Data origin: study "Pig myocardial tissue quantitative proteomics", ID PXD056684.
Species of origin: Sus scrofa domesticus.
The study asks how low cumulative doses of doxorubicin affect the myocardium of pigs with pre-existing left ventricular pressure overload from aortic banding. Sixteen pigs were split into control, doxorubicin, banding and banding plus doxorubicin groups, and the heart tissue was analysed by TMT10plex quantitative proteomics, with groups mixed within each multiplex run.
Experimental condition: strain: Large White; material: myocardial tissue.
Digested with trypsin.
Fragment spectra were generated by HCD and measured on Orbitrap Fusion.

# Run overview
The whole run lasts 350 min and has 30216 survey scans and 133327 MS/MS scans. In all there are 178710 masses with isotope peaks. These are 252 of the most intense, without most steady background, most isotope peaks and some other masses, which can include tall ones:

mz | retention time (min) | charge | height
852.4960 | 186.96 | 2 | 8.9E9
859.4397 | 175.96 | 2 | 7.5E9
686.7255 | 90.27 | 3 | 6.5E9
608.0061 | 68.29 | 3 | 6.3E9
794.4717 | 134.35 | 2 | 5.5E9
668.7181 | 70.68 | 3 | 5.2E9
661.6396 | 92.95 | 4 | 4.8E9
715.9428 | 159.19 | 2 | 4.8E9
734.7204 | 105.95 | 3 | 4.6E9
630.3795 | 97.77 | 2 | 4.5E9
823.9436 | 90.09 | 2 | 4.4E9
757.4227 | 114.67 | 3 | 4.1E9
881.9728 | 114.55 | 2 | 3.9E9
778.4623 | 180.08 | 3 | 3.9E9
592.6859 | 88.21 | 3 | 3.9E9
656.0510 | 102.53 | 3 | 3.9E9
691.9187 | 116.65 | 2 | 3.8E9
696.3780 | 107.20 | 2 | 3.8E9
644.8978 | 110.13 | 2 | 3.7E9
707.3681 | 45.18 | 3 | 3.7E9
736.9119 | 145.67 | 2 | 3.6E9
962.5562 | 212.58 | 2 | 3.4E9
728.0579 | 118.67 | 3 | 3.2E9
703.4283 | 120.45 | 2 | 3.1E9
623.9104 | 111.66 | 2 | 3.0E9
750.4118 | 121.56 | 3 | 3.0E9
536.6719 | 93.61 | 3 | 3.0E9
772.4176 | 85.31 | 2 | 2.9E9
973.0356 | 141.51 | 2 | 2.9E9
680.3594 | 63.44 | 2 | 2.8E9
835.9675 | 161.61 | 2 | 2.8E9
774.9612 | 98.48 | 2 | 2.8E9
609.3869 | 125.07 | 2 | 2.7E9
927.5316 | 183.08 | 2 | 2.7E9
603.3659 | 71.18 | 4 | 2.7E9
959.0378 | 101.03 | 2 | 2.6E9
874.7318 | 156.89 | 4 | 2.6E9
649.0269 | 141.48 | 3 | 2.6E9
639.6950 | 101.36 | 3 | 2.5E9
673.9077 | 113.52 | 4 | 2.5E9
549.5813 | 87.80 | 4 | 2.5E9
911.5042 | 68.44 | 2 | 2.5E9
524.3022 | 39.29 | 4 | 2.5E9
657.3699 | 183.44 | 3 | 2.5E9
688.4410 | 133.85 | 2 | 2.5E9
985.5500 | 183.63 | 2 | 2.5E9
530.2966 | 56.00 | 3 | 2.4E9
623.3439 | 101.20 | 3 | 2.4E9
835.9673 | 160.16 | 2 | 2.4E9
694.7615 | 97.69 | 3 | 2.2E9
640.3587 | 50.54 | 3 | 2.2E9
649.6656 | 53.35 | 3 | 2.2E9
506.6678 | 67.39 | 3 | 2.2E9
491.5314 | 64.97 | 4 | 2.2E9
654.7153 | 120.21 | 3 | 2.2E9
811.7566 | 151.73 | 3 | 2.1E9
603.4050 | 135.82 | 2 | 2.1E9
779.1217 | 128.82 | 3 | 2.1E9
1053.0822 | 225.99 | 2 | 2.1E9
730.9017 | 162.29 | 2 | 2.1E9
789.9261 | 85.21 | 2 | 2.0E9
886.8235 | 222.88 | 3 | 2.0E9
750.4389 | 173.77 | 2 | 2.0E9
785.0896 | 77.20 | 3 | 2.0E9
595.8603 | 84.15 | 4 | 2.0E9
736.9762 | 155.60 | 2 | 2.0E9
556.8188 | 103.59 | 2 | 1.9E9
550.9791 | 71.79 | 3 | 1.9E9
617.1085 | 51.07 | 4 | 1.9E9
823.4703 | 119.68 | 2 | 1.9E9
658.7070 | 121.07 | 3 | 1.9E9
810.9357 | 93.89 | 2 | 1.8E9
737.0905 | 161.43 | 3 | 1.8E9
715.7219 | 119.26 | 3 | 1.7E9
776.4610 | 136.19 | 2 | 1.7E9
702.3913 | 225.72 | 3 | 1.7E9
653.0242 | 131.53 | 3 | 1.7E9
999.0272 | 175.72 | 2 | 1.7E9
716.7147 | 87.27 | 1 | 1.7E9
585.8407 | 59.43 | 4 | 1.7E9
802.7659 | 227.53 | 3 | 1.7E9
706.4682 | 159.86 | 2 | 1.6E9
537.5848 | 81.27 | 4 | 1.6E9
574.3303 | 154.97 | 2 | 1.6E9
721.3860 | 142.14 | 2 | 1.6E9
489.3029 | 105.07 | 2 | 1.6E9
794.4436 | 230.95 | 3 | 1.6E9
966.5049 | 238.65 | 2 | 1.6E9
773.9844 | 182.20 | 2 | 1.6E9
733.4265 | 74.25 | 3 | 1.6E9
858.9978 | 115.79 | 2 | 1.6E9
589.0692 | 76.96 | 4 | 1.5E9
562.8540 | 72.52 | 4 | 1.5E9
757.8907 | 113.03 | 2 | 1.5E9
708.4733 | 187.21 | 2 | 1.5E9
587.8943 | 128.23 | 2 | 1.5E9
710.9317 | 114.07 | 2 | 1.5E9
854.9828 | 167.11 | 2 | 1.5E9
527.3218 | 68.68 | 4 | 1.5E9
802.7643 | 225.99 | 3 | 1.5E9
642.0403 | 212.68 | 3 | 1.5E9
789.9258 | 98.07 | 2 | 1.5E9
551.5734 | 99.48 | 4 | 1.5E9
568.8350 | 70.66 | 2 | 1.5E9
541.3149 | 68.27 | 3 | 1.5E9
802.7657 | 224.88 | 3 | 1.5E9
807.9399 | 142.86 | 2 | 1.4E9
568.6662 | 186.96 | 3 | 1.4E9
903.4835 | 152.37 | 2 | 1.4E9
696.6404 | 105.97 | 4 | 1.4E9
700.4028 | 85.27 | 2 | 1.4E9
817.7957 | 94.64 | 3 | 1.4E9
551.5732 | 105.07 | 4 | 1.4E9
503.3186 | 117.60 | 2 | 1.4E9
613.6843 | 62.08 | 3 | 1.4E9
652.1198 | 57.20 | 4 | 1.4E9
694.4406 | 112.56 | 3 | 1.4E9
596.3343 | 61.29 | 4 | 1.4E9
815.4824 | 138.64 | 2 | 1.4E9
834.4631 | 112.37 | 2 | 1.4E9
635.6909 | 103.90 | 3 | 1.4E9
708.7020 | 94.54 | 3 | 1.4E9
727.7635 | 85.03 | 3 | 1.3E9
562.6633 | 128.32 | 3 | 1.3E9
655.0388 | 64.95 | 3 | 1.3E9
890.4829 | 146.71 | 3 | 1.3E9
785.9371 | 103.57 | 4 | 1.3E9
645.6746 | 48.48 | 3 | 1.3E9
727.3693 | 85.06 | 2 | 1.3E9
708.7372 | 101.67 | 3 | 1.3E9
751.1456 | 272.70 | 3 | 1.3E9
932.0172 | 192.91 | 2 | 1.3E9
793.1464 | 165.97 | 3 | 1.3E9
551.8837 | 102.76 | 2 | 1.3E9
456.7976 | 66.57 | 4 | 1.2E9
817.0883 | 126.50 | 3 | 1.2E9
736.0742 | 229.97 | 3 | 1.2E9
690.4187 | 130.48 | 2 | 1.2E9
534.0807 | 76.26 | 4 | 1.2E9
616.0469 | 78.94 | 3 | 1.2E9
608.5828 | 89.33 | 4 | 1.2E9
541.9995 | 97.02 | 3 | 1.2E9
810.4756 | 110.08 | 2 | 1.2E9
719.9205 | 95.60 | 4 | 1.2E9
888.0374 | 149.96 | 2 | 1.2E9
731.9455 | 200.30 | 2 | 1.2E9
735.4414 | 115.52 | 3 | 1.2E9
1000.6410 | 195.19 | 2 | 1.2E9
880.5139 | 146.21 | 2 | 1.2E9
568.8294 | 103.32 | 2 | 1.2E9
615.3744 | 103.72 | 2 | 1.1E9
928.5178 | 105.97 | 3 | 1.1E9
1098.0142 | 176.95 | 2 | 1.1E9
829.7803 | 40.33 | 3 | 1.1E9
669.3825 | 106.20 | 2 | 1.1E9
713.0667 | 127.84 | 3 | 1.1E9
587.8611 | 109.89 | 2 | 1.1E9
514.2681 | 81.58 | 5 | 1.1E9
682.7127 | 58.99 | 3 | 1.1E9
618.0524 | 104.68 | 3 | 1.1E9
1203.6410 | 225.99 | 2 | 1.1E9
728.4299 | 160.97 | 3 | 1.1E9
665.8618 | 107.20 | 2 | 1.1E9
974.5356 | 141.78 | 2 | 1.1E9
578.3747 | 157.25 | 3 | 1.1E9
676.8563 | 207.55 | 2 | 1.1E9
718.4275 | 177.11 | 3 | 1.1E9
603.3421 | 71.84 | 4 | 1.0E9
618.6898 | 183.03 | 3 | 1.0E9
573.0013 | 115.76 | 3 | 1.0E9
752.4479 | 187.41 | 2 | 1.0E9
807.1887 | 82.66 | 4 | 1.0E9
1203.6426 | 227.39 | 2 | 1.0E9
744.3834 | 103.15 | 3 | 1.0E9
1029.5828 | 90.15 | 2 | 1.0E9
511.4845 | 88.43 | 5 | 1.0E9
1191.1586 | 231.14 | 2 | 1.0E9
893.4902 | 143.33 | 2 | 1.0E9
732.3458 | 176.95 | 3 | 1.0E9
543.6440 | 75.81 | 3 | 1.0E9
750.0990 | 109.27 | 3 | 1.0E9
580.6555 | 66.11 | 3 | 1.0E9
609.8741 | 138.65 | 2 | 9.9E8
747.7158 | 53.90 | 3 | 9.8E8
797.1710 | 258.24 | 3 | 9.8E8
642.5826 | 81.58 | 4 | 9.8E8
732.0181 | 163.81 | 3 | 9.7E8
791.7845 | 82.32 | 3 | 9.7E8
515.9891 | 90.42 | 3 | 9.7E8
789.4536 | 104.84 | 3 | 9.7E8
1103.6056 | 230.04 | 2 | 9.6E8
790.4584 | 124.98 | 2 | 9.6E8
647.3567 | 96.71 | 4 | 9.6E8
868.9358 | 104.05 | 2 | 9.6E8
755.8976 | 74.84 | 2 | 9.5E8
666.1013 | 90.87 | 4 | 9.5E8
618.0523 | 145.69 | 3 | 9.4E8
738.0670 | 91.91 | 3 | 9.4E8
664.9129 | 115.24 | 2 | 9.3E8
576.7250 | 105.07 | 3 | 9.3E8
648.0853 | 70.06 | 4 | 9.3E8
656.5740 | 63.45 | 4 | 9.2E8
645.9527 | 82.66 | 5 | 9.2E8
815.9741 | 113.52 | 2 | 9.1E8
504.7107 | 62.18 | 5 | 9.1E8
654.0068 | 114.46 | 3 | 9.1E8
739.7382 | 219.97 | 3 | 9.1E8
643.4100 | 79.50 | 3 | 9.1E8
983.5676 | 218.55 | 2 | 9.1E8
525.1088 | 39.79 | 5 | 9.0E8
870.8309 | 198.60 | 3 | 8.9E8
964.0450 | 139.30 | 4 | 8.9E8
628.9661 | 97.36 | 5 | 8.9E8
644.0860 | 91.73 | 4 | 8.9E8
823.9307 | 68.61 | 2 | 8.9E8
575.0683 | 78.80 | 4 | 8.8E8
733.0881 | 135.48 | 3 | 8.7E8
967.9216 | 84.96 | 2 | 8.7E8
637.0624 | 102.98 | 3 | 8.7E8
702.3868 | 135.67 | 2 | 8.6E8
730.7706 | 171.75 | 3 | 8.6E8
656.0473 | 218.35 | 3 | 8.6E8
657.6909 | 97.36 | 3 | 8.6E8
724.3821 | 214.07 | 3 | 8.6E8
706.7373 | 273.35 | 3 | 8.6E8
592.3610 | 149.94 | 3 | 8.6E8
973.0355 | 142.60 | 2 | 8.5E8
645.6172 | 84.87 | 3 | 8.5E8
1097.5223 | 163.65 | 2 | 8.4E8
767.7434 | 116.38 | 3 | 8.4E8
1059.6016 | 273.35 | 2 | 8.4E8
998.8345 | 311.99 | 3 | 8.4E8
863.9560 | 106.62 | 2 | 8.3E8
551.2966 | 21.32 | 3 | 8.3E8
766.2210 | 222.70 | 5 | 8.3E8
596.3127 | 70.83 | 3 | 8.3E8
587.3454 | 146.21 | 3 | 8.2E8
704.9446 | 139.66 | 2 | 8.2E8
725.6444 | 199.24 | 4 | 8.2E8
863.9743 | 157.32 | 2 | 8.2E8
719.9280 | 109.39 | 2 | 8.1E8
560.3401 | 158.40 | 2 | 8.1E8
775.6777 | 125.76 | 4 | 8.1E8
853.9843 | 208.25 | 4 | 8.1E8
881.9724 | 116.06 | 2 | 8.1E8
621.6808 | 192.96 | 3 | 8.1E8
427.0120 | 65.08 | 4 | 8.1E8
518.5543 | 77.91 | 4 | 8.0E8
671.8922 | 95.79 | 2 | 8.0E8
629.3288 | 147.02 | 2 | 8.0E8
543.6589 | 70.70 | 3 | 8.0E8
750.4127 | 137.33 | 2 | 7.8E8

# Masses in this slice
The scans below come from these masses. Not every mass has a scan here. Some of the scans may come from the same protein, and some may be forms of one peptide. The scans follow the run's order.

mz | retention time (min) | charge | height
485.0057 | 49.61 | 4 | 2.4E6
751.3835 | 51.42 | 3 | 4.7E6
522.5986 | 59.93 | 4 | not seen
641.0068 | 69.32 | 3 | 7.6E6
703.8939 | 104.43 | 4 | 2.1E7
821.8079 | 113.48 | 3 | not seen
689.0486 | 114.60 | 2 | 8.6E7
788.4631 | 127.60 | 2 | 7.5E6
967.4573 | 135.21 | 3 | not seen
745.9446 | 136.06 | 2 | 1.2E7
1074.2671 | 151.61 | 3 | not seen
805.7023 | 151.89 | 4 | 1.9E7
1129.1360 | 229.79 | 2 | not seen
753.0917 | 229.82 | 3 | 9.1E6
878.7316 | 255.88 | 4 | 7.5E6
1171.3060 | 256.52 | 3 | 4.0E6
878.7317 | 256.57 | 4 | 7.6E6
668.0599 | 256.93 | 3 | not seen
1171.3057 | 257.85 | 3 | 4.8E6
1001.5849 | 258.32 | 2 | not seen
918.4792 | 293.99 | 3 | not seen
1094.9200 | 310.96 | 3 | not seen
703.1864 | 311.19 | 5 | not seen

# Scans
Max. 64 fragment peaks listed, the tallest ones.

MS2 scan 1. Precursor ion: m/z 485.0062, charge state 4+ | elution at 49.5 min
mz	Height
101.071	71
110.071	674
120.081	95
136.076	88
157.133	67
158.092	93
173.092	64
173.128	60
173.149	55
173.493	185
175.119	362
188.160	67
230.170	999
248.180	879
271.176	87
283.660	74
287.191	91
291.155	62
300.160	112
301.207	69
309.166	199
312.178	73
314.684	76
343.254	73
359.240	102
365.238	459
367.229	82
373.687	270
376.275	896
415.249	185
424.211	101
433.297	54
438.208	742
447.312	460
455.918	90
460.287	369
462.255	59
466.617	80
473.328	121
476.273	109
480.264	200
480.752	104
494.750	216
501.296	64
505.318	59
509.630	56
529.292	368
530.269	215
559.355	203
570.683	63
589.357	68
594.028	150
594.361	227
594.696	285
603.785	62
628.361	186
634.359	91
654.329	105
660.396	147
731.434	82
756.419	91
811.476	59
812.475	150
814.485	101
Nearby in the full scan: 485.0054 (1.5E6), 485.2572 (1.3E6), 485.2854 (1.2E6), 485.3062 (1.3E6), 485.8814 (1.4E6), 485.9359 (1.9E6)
Peak assignments: 175.119: y1, 359.240: y3, 460.287: y4, 559.355: y5, 660.396: y6, 731.434: y7, 480.264: b2, 309.166: b3(2+), 373.687: b4(2+), 438.208: b5(2+), 494.750: b6(2+), 530.269: b7(2+), 603.785: b8(2+), 158.092: y1-NH3, 271.176: y2-NH3, 462.255: b2-H2O, 300.160: b3-H2O(2+), 365.238: a1, 480.752: p-NH3(4+), 110.071: H immonium, 136.076: Y immonium, 230.170: cleaved tag
ID: (+229.16)-YSHEEIAM(+15.99)ATVTALR
How sure: very high, 99%
Alternatives: none found
Source protein: Fructose-bisphosphate aldolase (ALDOA, A0A8D1HN75)

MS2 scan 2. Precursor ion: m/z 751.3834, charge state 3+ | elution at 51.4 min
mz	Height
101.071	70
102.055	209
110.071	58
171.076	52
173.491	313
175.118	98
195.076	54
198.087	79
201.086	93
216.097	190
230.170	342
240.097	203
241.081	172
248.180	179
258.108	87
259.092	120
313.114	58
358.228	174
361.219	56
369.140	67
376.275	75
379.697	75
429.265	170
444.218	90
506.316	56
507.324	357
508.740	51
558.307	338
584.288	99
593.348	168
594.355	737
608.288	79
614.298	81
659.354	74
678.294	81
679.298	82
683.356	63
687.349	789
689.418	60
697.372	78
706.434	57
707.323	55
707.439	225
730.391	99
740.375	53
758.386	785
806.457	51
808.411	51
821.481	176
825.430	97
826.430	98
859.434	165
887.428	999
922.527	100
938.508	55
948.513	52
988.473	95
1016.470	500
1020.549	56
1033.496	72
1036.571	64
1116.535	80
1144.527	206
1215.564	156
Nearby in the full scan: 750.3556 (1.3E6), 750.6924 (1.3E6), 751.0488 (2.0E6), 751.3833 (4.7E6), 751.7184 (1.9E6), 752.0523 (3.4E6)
Peak assignments: none
ID: no reliable match

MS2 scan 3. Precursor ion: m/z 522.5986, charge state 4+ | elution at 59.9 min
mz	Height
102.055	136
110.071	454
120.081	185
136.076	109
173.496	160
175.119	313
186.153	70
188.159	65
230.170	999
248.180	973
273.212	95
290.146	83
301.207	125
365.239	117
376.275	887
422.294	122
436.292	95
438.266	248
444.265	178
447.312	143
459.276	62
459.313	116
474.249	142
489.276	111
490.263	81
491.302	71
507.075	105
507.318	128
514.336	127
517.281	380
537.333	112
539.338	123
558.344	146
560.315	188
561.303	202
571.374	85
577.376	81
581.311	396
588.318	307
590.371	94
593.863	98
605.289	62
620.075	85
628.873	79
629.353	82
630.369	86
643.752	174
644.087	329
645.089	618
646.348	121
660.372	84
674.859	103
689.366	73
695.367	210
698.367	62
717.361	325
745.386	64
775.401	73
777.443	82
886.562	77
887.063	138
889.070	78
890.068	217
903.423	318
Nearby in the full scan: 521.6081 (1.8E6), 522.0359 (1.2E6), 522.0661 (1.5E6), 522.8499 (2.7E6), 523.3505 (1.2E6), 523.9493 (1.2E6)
Peak assignments: 376.275: y1, 491.302: y2, 590.371: y3, 301.207: b1, 436.292: b5(2+), 514.336: b7(2+), 571.374: b11(3+), 273.212: a1, 230.170: cleaved tag
ID: (+229.16)-AK(+229.16)GGVVGIK(+229.16)VDK(+229.16)
How sure: high, 90%
Alternatives: none found
Source protein: Fructose-bisphosphate aldolase (ALDOA, A0A8D1HN75)
Probably mixed in: (+229.16)-ATDAEADVASLNR/3 at m/z 521.27, with 175.119: y1, 489.276: y4, 517.281: b3, 560.315: y5, 588.318: b4, 717.361: b5, 903.423: b7

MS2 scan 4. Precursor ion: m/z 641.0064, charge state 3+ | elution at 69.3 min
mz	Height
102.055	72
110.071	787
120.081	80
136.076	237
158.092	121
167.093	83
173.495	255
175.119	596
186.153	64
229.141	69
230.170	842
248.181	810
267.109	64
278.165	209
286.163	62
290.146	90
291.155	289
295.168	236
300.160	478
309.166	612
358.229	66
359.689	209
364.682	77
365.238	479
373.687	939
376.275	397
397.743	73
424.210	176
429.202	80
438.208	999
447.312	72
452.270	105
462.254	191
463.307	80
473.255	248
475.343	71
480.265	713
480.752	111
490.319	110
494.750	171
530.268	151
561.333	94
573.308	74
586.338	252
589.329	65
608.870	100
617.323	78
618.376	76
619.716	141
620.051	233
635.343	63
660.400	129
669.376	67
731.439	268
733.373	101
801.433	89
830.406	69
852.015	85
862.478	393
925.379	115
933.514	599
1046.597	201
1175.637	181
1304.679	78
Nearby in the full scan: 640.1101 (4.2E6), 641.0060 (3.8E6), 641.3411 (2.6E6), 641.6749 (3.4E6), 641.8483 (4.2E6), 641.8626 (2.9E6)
Relative to scan 1, the neutral mass is about 16.00 Da lighter. Recurring here: that scan's b3(2+), b4(2+), b5(2+), b6(2+), b7(2+), y1, y6 and y7.
Peak assignments: 175.119: y1, 660.400: y6, 731.439: y7, 862.478: y8, 933.514: y9, 1046.597: y10, 1175.637: y11, 1304.679: y12, 480.265: b2, 617.323: b3, 309.166: b3(2+), 373.687: b4(2+), 438.208: b5(2+), 494.750: b6(2+), 530.268: b7(2+), 158.092: y1-NH3, 462.254: b2-H2O, 300.160: b3-H2O(2+), 364.682: b4-H2O(2+), 429.202: b5-H2O(2+), 365.238: a1, 452.270: a2, 589.329: a3, 267.109: int HE, 102.055: E immonium, 110.071: H immonium, 136.076: Y immonium, 230.170: cleaved tag
ID: (+229.16)-YSHEEIAMATVTALR
How sure: very high, 99%
Alternatives: none found
Source protein: Fructose-bisphosphate aldolase (ALDOA, A0A8D1HN75)

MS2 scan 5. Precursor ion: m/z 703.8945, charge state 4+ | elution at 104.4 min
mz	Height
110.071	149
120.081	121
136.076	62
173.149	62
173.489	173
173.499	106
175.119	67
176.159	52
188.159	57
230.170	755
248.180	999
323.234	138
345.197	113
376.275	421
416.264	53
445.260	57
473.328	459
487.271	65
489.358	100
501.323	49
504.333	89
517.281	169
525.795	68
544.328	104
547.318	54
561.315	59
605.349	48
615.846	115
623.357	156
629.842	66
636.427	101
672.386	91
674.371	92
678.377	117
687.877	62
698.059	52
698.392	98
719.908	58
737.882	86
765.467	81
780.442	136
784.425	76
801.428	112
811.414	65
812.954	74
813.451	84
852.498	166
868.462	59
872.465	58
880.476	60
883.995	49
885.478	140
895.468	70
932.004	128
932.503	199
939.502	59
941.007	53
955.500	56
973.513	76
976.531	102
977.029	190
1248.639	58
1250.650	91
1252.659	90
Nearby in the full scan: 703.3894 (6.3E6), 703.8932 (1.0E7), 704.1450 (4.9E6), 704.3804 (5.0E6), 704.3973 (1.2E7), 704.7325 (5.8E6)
Peak assignments: 376.275: y1, 504.333: y2, 780.442: y4, 895.468: y5, 719.908: y7(2+), 784.425: y8(2+), 501.323: b5(2+), 623.357: b7(2+), 687.877: b8(2+), 678.377: b11(3+), 120.081: F immonium, 230.170: cleaved tag
ID: (+229.16)-ALTK(+229.16)EEDEWK(+229.16)DFEQK(+229.16)
How sure: very high, 99%
Alternatives: none found
Source protein: CDV3 homolog (CDV3, A0A8D1R4B9)

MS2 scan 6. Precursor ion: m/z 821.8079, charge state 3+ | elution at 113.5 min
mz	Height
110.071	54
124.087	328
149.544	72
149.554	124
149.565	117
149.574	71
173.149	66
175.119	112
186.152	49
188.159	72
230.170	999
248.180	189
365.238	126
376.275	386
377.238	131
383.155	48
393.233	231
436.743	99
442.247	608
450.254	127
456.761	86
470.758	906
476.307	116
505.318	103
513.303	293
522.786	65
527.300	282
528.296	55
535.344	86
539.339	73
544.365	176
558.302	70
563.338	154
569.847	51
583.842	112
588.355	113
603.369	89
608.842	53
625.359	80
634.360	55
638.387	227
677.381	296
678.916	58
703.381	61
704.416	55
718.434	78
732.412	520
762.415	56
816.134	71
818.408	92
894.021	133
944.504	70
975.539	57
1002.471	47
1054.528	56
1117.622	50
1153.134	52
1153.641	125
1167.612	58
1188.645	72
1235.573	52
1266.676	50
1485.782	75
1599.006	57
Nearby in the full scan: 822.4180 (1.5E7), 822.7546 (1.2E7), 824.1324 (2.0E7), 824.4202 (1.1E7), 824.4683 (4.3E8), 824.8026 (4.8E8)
Peak assignments: 376.275: y1, 505.318: y2, 634.360: y3, 762.415: y4, 638.387: y7(2+), 894.021: y12(2+), 393.233: b1, 450.254: b2, 563.338: b3, 677.381: b4, 1188.645: b9, 365.238: a1, 535.344: a3, 816.134: p-NH3(3+), 230.170: cleaved tag
ID: (+229.16)-YGINPVSLDVGK(+229.16)QEEK(+229.16)
How sure: very high, 99%
Alternatives: none found
Source protein: Alpha-aminoadipic semialdehyde synthase, mitochondrial (AASS, A0A8D0YUY5)

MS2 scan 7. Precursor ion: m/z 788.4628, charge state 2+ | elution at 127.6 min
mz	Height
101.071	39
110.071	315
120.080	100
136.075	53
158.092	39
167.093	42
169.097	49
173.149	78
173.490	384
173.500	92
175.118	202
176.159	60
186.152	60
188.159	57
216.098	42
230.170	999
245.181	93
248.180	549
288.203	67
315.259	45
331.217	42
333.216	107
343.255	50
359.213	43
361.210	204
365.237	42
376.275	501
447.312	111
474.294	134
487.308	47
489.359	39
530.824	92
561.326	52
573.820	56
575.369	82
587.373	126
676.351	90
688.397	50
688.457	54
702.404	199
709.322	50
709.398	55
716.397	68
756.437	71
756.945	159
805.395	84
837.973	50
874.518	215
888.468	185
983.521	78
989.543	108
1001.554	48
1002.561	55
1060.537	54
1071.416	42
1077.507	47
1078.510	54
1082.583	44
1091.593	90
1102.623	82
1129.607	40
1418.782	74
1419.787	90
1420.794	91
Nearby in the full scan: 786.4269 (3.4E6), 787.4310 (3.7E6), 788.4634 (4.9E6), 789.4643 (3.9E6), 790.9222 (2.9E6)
Peak assignments: 376.275: y1, 447.312: y2, 575.369: y3, 688.457: y4, 874.518: y6, 989.543: y7, 1102.623: y8, 361.210: b1, 474.294: b2, 587.373: b3, 702.404: b4, 888.468: b6, 1001.554: b7, 1129.607: b8, 333.216: a1, 101.071: Q immonium, 230.170: cleaved tag, 1002.561: b7+i
ID: (+229.16)-MLLDGEIQAK(+229.16)
How sure: very high, 99%
Alternatives: none found
Source protein: Alpha-aminoadipic semialdehyde synthase, mitochondrial (AASS, A0A8D0YUY5)

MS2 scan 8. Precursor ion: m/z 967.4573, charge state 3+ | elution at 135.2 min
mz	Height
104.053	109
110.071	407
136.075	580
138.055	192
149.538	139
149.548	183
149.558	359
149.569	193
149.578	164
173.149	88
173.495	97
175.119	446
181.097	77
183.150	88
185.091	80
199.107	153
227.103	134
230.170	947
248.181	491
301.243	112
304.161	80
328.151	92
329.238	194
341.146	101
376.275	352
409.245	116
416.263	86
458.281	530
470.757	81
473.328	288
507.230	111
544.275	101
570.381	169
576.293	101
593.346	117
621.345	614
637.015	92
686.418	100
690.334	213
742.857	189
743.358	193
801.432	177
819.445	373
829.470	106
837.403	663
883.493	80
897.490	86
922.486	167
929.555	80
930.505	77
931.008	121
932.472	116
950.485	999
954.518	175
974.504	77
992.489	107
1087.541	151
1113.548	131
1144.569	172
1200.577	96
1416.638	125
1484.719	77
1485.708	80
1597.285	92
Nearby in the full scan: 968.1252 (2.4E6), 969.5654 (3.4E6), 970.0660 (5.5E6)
Peak assignments: 175.119: y1, 416.263: y3, 576.293: y4, 690.334: y5, 837.403: y6, 1087.541: y8, 544.275: y8(2+), 1144.569: y9, 1484.719: y12, 742.857: y12(2+), 329.238: b1, 458.281: b2, 621.345: b3, 819.445: b5, 950.485: b6, 1113.548: b7, 1200.577: b8, 801.432: b5-H2O, 932.472: b6-H2O, 301.243: a1, 593.346: a3, 922.486: a6, 181.097: int PT-H2O, 199.107: int PT, 227.103: int PE, 341.146: int PEN, 104.053: M immonium, 110.071: H immonium, 136.075: Y immonium, 230.170: cleaved tag, 743.358: y12(2+)+i
ID: (+229.16)-VEYPTMYSTDPENGHLFNC(+57.02)IQR
How sure: very high, 99%
Alternatives: none found
Source protein: Glutathione S-transferase 3, mitochondrial (MGST3, A0A8D0ITP4)

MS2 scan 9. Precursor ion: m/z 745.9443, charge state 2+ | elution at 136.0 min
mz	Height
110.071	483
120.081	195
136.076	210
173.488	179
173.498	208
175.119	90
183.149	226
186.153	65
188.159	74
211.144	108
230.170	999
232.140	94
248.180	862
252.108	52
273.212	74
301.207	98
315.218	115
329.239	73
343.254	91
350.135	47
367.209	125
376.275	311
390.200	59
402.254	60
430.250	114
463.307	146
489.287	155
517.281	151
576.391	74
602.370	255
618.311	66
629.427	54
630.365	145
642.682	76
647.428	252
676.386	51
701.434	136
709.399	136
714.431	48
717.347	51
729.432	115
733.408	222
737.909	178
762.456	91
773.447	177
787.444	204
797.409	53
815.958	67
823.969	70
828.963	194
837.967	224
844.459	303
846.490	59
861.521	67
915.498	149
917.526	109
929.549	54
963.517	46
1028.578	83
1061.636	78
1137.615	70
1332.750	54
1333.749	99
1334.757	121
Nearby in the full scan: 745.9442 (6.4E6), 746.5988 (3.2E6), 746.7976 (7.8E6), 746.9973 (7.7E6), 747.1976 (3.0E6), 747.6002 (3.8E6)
Peak assignments: 376.275: y1, 463.307: y2, 576.391: y3, 647.428: y4, 762.456: y5, 861.521: y6, 1061.636: y8, 301.207: b1, 430.250: b2, 517.281: b3, 630.365: b4, 729.432: b5, 844.459: b6, 915.498: b7, 1028.578: b8, 273.212: a1, 402.254: a2, 489.287: a3, 602.370: a4, 701.434: a5, 230.170: cleaved tag
ID: (+229.16)-AESLVDALSK(+229.16)
How sure: very high, 99%
Alternatives: none found
Source protein: Alpha-aminoadipic semialdehyde synthase, mitochondrial (AASS, A0A8D0YUY5)

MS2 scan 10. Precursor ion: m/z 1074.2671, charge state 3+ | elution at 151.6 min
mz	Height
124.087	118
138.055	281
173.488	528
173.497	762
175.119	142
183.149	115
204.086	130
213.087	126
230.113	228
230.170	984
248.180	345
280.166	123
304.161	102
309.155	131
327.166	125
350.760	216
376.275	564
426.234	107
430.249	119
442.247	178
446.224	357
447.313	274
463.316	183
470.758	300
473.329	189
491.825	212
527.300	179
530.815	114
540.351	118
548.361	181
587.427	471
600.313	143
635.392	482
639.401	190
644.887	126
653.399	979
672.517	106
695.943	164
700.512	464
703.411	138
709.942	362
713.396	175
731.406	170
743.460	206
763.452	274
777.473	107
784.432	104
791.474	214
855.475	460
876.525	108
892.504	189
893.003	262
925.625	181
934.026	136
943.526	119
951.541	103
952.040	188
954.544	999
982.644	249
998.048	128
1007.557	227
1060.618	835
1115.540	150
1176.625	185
Peak assignments: 376.275: y1, 447.313: y2, 548.361: y3, 635.392: y4, 763.452: y5, 1060.618: y8, 530.815: y8(2+), 587.427: b1, 700.512: b2, 350.760: b2(2+), 925.625: b4, 463.316: b4(2+), 982.644: b5, 491.825: b5(2+), 540.351: b6(2+), 653.399: b8(2+), 709.942: b9(2+), 791.474: b10(2+), 892.504: b12(2+), 644.887: b8-NH3(2+), 934.026: b13-H2O(2+), 998.048: b14-H2O(2+), 672.517: a2, 230.113: int TQ, 426.234: int PSLQ, 230.170: cleaved tag, 893.003: b12(2+)+i
ID: (+229.16)-K(+229.16)IPQGPPEIYSDTQFPSLQSTAK(+229.16) isolated at M+1
How sure: very high, 98%
Alternatives: none found
Source protein: CDV3 homolog (CDV3, A0A8D1R4B9)

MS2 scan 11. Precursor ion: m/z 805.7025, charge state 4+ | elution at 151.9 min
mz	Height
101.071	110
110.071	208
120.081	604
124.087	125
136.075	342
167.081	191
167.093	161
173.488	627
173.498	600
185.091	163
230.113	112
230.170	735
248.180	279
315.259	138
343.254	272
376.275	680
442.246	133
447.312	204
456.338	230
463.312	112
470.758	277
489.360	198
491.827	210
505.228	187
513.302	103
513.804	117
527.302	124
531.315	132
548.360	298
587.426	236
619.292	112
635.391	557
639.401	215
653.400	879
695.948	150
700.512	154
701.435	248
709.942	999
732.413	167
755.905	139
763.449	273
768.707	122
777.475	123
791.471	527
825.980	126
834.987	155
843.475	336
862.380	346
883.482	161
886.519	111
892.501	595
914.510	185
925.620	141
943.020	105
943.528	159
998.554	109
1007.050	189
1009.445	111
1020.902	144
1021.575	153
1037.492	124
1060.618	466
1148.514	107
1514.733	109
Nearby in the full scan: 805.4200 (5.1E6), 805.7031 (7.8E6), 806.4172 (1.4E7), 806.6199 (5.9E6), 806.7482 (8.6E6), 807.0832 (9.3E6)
Peak assignments: 376.275: y1, 447.312: y2, 548.360: y3, 635.391: y4, 763.449: y5, 1060.618: y8, 587.426: b1, 700.512: b2, 925.620: b4, 463.312: b4(2+), 491.827: b5(2+), 653.400: b8(2+), 709.942: b9(2+), 791.471: b10(2+), 834.987: b11(2+), 892.501: b12(2+), 943.020: b13(2+), 1007.050: b14(2+), 825.980: b11-H2O(2+), 167.081: int PS-H2O, 185.091: int PS, 230.113: int TQ, 101.071: Q immonium, 120.081: F immonium, 136.075: Y immonium, 230.170: cleaved tag, 943.528: b13(2+)+i
ID: (+229.16)-K(+229.16)IPQGPPEIYSDTQFPSLQSTAK(+229.16)
How sure: very high, 99%
Alternatives: none found
Source protein: CDV3 homolog (CDV3, A0A8D1R4B9)

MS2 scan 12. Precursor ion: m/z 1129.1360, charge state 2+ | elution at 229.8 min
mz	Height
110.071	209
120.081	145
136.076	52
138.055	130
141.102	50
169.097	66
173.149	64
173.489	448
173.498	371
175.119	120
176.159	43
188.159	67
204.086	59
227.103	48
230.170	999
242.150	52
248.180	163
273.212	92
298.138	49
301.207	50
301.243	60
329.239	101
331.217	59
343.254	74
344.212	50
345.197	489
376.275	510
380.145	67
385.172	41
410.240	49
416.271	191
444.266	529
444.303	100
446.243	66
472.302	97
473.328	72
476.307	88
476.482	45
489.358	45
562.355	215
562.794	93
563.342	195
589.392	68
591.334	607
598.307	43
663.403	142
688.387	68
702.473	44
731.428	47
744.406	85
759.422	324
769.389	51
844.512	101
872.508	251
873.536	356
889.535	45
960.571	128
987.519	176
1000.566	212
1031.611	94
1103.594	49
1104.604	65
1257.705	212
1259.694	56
Peak assignments: 376.275: y1, 562.355: y2, 663.403: y3, 873.536: y5, 960.571: y6, 1031.611: y7, 1257.705: y9, 345.197: b1, 444.266: b2, 591.334: b3, 688.387: b4, 759.422: b5, 872.508: b6, 1000.566: b7, 416.271: a2, 563.342: a3, 731.428: a5, 844.512: a6, 141.102: int PA-CO, 169.097: int PA, 227.103: int PE, 242.150: int LQ, 298.138: int PEA, 385.172: int PEAS, 410.240: int PALQ, 120.081: F immonium, 230.170: cleaved tag
ID: (+229.16)-DVFPALQPEASPLTWK(+229.16)
How sure: very high, 99%
Alternatives: none found
Source protein: Alpha-aminoadipic semialdehyde synthase, mitochondrial (AASS, A0A8D0YUY5)

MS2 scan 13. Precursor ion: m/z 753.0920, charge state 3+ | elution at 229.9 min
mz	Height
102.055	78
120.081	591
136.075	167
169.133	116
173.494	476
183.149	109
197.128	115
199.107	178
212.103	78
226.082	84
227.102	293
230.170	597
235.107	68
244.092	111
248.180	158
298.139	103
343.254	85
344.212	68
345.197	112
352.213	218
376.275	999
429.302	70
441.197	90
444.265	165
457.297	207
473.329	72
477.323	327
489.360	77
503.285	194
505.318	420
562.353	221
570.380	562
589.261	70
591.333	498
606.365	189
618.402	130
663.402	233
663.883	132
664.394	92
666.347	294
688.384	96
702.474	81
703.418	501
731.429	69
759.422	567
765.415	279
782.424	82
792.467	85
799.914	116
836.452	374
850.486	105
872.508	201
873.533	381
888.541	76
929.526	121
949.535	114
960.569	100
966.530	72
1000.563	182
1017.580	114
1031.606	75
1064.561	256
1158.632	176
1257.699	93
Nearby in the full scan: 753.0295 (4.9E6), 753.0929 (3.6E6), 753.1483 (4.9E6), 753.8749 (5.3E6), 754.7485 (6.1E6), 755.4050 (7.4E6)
Same neutral mass as scan 12, at another charge and at about the same time. Shared peaks include scan 12's b7, y1, y2, y3, y5, y6, y7 and y9.
Peak assignments: 376.275: y1, 562.353: y2, 663.402: y3, 873.533: y5, 960.569: y6, 1031.606: y7, 1257.699: y9, 345.197: b1, 444.265: b2, 591.333: b3, 688.384: b4, 759.422: b5, 872.508: b6, 1000.563: b7, 731.429: a5, 298.139: int PEA, 102.055: E immonium, 120.081: F immonium, 230.170: cleaved tag
ID: (+229.16)-DVFPALQPEASPLTWK(+229.16)
How sure: very high, 99%
Alternatives: none found
Source protein: Alpha-aminoadipic semialdehyde synthase, mitochondrial (AASS, A0A8D0YUY5)

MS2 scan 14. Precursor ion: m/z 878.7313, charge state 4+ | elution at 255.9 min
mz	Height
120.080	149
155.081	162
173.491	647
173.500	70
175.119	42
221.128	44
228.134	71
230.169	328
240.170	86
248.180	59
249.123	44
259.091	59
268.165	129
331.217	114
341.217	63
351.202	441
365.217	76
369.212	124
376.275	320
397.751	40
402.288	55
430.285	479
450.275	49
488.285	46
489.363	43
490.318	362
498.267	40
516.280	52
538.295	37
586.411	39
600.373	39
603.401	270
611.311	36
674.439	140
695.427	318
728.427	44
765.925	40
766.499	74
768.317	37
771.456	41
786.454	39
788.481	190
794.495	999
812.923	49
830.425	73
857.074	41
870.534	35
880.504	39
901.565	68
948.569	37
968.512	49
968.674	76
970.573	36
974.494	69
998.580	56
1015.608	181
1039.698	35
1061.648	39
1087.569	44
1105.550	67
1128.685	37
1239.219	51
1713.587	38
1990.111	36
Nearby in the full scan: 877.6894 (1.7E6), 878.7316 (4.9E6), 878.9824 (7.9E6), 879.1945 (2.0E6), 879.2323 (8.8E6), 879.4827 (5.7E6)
Peak assignments: 376.275: y1, 490.318: y2, 603.401: y3, 674.439: y4, 788.481: y5, 901.565: y6, 1015.608: y7, 1128.685: y8, 331.217: b1, 430.285: b2, 695.427: b5, 794.495: b6, 948.569: b8, 1061.648: b9, 771.456: y5-NH3, 998.580: y7-NH3, 402.288: a2, 766.499: a6, 155.081: int PG, 221.128: int TF-CO, 228.134: int IN, 249.123: int TF, 259.091: int EE, 268.165: int PAV, 341.217: int INL, 365.217: int VPPA, 369.212: int PGIT, 516.280: int PGITF, 120.080: F immonium, 230.169: cleaved tag
ID: (+229.16)-TVPPAVPGITFLSGGQSEEEASINLNAINK(+229.16)
How sure: high, 90%
Alternatives: none found
Source protein: Fructose-bisphosphate aldolase (ALDOA, A0A8D1HN75)

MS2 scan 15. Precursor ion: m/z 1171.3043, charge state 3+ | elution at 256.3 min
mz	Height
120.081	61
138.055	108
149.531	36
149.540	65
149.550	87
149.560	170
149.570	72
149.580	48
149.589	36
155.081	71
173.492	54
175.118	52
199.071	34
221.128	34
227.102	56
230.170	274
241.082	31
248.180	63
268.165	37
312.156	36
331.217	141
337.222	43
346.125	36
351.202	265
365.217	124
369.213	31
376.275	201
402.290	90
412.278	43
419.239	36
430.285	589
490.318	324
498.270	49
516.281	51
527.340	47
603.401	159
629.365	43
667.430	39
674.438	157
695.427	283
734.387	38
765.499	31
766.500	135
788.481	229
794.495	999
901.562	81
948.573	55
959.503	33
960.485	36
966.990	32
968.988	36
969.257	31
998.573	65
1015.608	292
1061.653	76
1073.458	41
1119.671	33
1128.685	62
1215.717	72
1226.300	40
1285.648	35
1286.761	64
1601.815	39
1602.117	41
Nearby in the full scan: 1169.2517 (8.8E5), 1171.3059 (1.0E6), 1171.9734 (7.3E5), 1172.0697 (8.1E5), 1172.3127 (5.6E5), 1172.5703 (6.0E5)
Same neutral mass as scan 14, in a different charge state and at about the same time. Shared peaks include that scan's y1, y2, y3, y4, y5, y6, y7 and y8.
Peak assignments: 376.275: y1, 490.318: y2, 603.401: y3, 674.438: y4, 788.481: y5, 901.562: y6, 1015.608: y7, 1128.685: y8, 1215.717: y9, 1286.761: y10, 331.217: b1, 430.285: b2, 527.340: b3, 695.427: b5, 794.495: b6, 948.573: b8, 1061.653: b9, 998.573: y7-NH3, 412.278: b2-H2O, 402.290: a2, 667.430: a5, 766.500: a6, 155.081: int PG, 268.165: int PAV, 346.125: int SEE, 365.217: int VPPA, 369.213: int PGIT, 516.281: int PGITF, 629.365: int PGITFL, 120.081: F immonium, 230.170: cleaved tag
ID: (+229.16)-TVPPAVPGITFLSGGQSEEEASINLNAINK(+229.16)
How sure: very high, 99%
Alternatives: none found
Source protein: Fructose-bisphosphate aldolase (ALDOA, A0A8D1HN75)

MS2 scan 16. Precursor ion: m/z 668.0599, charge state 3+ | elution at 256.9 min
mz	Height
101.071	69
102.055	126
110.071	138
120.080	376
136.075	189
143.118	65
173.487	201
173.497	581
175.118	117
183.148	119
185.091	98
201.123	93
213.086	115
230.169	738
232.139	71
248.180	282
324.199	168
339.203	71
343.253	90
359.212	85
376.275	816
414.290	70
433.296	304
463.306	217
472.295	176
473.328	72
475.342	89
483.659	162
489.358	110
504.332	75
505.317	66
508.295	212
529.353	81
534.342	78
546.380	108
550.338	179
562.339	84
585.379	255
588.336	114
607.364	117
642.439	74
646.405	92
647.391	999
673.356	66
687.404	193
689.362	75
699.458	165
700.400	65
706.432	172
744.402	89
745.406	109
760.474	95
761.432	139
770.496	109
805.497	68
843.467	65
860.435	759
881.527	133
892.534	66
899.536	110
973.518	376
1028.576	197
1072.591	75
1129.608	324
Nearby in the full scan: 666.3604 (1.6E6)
Peak assignments: 376.275: y1, 463.306: y2, 550.338: y3, 647.391: y4, 324.199: y4(2+), 760.474: y5, 359.212: b1, 472.295: b2, 585.379: b3, 745.406: b4, 860.435: b5, 973.518: b6, 1072.591: b7, 1129.608: b8, 102.055: E immonium, 230.169: cleaved tag
ID: (+229.16)-ELLC(+57.02)DLVGILPSSK(+229.16)
How sure: very high, 99%
Alternatives: none found
Source protein: Alpha-aminoadipic semialdehyde synthase, mitochondrial (AASS, A0A8D0YUY5)

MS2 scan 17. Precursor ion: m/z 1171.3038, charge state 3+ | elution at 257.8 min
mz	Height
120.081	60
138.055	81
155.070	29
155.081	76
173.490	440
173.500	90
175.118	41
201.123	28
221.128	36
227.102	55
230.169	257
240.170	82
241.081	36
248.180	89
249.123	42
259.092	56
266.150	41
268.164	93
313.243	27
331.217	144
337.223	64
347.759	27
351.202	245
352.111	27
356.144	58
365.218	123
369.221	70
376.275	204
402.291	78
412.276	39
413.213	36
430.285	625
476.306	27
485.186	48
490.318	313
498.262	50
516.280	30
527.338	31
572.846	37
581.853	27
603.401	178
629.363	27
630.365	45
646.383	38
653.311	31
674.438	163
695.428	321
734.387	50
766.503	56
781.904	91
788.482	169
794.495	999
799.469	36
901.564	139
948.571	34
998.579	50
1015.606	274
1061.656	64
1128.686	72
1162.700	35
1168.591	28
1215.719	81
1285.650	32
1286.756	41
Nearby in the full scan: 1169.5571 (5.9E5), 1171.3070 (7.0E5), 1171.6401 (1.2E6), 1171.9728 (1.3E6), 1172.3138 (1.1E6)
Same precursor as scan 15. The peaks in common include scan 15's y3, y4, y5, y6, y7, y8, y9 and y10.
Peak assignments: 376.275: y1, 490.318: y2, 603.401: y3, 674.438: y4, 788.482: y5, 901.564: y6, 1015.606: y7, 1128.686: y8, 1215.719: y9, 1286.756: y10, 331.217: b1, 430.285: b2, 527.338: b3, 695.428: b5, 794.495: b6, 948.571: b8, 1061.656: b9, 1162.700: b10, 998.579: y7-NH3, 412.276: b2-H2O, 402.291: a2, 766.503: a6, 155.081: int PG, 201.123: int LS, 221.128: int TF-CO, 241.081: int EE-H2O, 249.123: int TF, 259.092: int EE, 266.150: int PPA, 268.164: int PAV, 365.218: int VPPA, 413.213: int NLNA, 516.280: int PGITF, 629.363: int PGITFL, 120.081: F immonium, 230.169: cleaved tag
ID: (+229.16)-TVPPAVPGITFLSGGQSEEEASINLNAINK(+229.16)
How sure: very high, 99%
Alternatives: none found
Source protein: Fructose-bisphosphate aldolase (ALDOA, A0A8D1HN75)

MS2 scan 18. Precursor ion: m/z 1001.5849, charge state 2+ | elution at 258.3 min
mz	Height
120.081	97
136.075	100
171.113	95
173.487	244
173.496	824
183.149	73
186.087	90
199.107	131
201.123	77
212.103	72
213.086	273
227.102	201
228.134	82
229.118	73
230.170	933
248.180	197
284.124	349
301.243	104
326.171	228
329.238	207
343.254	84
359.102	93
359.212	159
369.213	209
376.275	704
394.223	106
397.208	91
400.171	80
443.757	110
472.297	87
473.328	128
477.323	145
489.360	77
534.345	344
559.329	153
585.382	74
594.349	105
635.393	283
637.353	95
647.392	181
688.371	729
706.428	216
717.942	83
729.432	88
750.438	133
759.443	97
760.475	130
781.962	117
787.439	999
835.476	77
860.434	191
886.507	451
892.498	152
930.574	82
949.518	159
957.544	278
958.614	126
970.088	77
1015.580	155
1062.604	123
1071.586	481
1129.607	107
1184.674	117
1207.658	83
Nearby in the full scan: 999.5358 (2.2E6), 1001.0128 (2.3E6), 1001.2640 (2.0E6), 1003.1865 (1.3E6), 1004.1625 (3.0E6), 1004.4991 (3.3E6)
The same neutral mass as scan 16, in a different charge state. Shared peaks include that scan's b1, b2, b3, b5, b8, y1, y4 and y5.
Peak assignments: 376.275: y1, 647.392: y4, 760.475: y5, 930.574: y7, 359.212: b1, 472.297: b2, 585.382: b3, 860.434: b5, 1129.607: b8, 230.170: cleaved tag
ID: (+229.16)-ELLC(+57.02)DLVGILPSSK(+229.16)
How sure: high, 90%
Alternatives: none found
Source protein: Alpha-aminoadipic semialdehyde synthase, mitochondrial (AASS, A0A8D0YUY5)
Probably mixed in: (+229.16)-VTEEVVANIPEGLTPDLVQEAC(+57.02)ESELNEATGTK(+229.16)/4 at m/z 1001.01, with 477.323: y2, 534.345: y3, 559.329: b3, 635.393: y4, 688.371: b4, 706.428: y5, 787.439: b5, 835.476: y6, 886.507: b6, 949.518: y7, 957.544: b7, 1062.604: y8, 1071.586: b8, 1184.674: b9

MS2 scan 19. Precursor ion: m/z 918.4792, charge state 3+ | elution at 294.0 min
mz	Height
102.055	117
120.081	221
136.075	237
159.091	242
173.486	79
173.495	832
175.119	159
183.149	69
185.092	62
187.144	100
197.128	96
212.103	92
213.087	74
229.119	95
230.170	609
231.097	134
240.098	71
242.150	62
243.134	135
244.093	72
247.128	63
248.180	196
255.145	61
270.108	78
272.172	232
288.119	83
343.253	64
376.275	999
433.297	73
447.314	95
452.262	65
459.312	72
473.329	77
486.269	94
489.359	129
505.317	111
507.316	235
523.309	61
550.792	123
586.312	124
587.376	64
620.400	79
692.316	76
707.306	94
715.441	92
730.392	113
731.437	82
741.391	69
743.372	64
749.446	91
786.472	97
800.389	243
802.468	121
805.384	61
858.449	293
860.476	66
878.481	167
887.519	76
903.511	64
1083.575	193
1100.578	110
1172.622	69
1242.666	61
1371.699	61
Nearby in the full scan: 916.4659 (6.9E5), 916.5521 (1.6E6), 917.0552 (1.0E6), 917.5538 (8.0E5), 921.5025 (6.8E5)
Peak assignments: 175.119: y1, 272.172: y2, 743.372: y6, 800.389: y7, 1083.575: y10, 343.253: b1, 730.392: b6, 858.449: b7, 1100.578: b9, 1242.666: b11, 1371.699: b12, 255.145: y2-NH3, 102.055: E immonium, 159.091: W immonium, 230.170: cleaved tag
ID: (+229.16)-LGGDSAQLEAAEWLGLLGDEQVPR
How sure: high, 90%
Alternatives: none found
Source protein: Alpha-aminoadipic semialdehyde synthase, mitochondrial (AASS, A0A8D0YUY5)

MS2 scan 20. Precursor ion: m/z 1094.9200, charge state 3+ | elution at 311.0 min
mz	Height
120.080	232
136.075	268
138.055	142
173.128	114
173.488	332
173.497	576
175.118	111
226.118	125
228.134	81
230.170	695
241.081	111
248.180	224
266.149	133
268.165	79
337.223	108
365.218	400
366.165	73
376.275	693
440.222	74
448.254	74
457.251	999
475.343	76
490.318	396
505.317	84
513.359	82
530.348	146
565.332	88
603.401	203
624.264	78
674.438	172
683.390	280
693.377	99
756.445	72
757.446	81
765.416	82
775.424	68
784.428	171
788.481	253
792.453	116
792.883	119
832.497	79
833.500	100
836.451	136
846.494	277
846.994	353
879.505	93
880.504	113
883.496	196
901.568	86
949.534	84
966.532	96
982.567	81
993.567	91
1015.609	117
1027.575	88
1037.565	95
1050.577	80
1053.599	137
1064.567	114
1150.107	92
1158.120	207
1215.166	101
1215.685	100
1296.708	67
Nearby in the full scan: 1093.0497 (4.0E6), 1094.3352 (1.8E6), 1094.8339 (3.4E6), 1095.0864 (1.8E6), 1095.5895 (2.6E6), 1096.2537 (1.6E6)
Against scan 17, this peptide measures about 229.15 Da lighter. Recurring here: that scan's y1, y2, y3, y4, y5, y6 and y7. Shifted by that mass: scan 17's b6 to 565.332, b9 to 832.497.
Peak assignments: 376.275: y1, 490.318: y2, 603.401: y3, 674.438: y4, 788.481: y5, 901.568: y6, 1015.609: y7, 565.332: b6, 832.497: b9, 448.254: b5-H2O, 173.128: a2, 266.149: int PPA, 268.165: int PAV, 365.218: int VPPA, 120.080: F immonium, 230.170: cleaved tag
ID: TVPPAVPGITFLSGGQSEEEASINLNAINK(+229.16)
How sure: high, 90%
Alternatives: none found
Source protein: Fructose-bisphosphate aldolase (ALDOA, A0A8D1HN75)

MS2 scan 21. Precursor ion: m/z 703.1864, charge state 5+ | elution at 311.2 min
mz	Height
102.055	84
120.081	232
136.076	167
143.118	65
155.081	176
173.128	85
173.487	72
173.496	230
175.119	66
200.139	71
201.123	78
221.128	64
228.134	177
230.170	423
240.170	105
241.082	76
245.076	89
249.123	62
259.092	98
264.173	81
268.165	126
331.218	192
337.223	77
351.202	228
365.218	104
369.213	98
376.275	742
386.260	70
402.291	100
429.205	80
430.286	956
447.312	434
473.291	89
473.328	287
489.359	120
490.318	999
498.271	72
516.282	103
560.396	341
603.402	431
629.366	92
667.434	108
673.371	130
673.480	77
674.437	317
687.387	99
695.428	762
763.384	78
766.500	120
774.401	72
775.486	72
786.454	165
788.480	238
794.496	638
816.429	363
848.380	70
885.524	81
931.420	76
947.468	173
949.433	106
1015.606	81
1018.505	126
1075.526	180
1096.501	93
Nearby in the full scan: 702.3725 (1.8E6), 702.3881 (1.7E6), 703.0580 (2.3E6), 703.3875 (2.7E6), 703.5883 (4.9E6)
The same neutral mass as scan 14, in a different charge state, but 55 min later. Recurring here: scan 14's b5, b6, y1, y2, y3, y4, y5 and y7.
Peak assignments: 376.275: y1, 490.318: y2, 603.402: y3, 674.437: y4, 788.480: y5, 1015.606: y7, 331.218: b1, 430.286: b2, 695.428: b5, 794.496: b6, 473.291: y2-NH3, 402.291: a2, 667.434: a5, 766.500: a6, 155.081: int PG, 173.128: int LS-CO, 200.139: int IN-CO, 201.123: int LS, 221.128: int TF-CO, 228.134: int IN, 241.082: int EE-H2O, 249.123: int TF, 259.092: int EE, 268.165: int PAV, 365.218: int VPPA, 369.213: int PGIT, 516.282: int PGITF, 629.366: int PGITFL, 102.055: E immonium, 120.081: F immonium, 230.170: cleaved tag
ID: (+229.16)-TVPPAVPGITFLSGGQSEEEASINLNAINK(+229.16)
How sure: high, 90%
Alternatives: none found
Source protein: Fructose-bisphosphate aldolase (ALDOA, A0A8D1HN75)

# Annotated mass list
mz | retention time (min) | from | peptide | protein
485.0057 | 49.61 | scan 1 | (+229.16)-YSHEEIAM(+15.99)ATVTALR | ALDOA
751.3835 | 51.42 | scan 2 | not assigned | -
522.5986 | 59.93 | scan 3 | (+229.16)-AK(+229.16)GGVVGIK(+229.16)VDK(+229.16) | ALDOA
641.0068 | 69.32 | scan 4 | (+229.16)-YSHEEIAMATVTALR | ALDOA
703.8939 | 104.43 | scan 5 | (+229.16)-ALTK(+229.16)EEDEWK(+229.16)DFEQK(+229.16) | CDV3
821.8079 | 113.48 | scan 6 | (+229.16)-YGINPVSLDVGK(+229.16)QEEK(+229.16) | AASS
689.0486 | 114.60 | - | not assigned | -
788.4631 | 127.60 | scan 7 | (+229.16)-MLLDGEIQAK(+229.16) | AASS
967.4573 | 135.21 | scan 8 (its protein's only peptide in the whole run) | (+229.16)-VEYPTMYSTDPENGHLFNC(+57.02)IQR | MGST3 (rests on one peptide)
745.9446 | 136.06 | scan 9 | (+229.16)-AESLVDALSK(+229.16) | AASS
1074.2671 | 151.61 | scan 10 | (+229.16)-K(+229.16)IPQGPPEIYSDTQFPSLQSTAK(+229.16) isolated at M+1 | CDV3
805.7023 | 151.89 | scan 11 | (+229.16)-K(+229.16)IPQGPPEIYSDTQFPSLQSTAK(+229.16) | CDV3
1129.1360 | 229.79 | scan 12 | (+229.16)-DVFPALQPEASPLTWK(+229.16) | AASS
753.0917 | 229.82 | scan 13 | (+229.16)-DVFPALQPEASPLTWK(+229.16) | AASS
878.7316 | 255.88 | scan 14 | (+229.16)-TVPPAVPGITFLSGGQSEEEASINLNAINK(+229.16) | ALDOA
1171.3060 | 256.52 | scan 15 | (+229.16)-TVPPAVPGITFLSGGQSEEEASINLNAINK(+229.16) | ALDOA
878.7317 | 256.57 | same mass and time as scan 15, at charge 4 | (+229.16)-TVPPAVPGITFLSGGQSEEEASINLNAINK(+229.16) | ALDOA
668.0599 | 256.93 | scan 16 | (+229.16)-ELLC(+57.02)DLVGILPSSK(+229.16) | AASS
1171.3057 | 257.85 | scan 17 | (+229.16)-TVPPAVPGITFLSGGQSEEEASINLNAINK(+229.16) | ALDOA
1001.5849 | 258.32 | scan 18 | (+229.16)-ELLC(+57.02)DLVGILPSSK(+229.16) | AASS
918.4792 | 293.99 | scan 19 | (+229.16)-LGGDSAQLEAAEWLGLLGDEQVPR | AASS
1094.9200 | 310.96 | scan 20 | TVPPAVPGITFLSGGQSEEEASINLNAINK(+229.16) | ALDOA
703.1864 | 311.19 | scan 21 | (+229.16)-TVPPAVPGITFLSGGQSEEEASINLNAINK(+229.16) | ALDOA

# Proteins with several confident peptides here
- Scans 1, 3, 4, 14, 15, 17, 20 and 21: 3 peptides of Fructose-bisphosphate aldolase (ALDOA, A0A8D1HN75). These scans cover residues 272-283, 416-430 and 432-461 of its 536 residues.
- Scans 5, 10 and 11: 2 peptides of CDV3 homolog (CDV3, A0A8D1R4B9). These scans cover residues 82-96 and 187-209 of its 264 residues.
- Scans 6, 7, 9, 12, 13, 16, 18 and 19: 6 peptides of Alpha-aminoadipic semialdehyde synthase, mitochondrial (AASS, A0A8D0YUY5). These scans cover residues 591-606, 813-842, 854-887 and 951-960 of its 993 residues.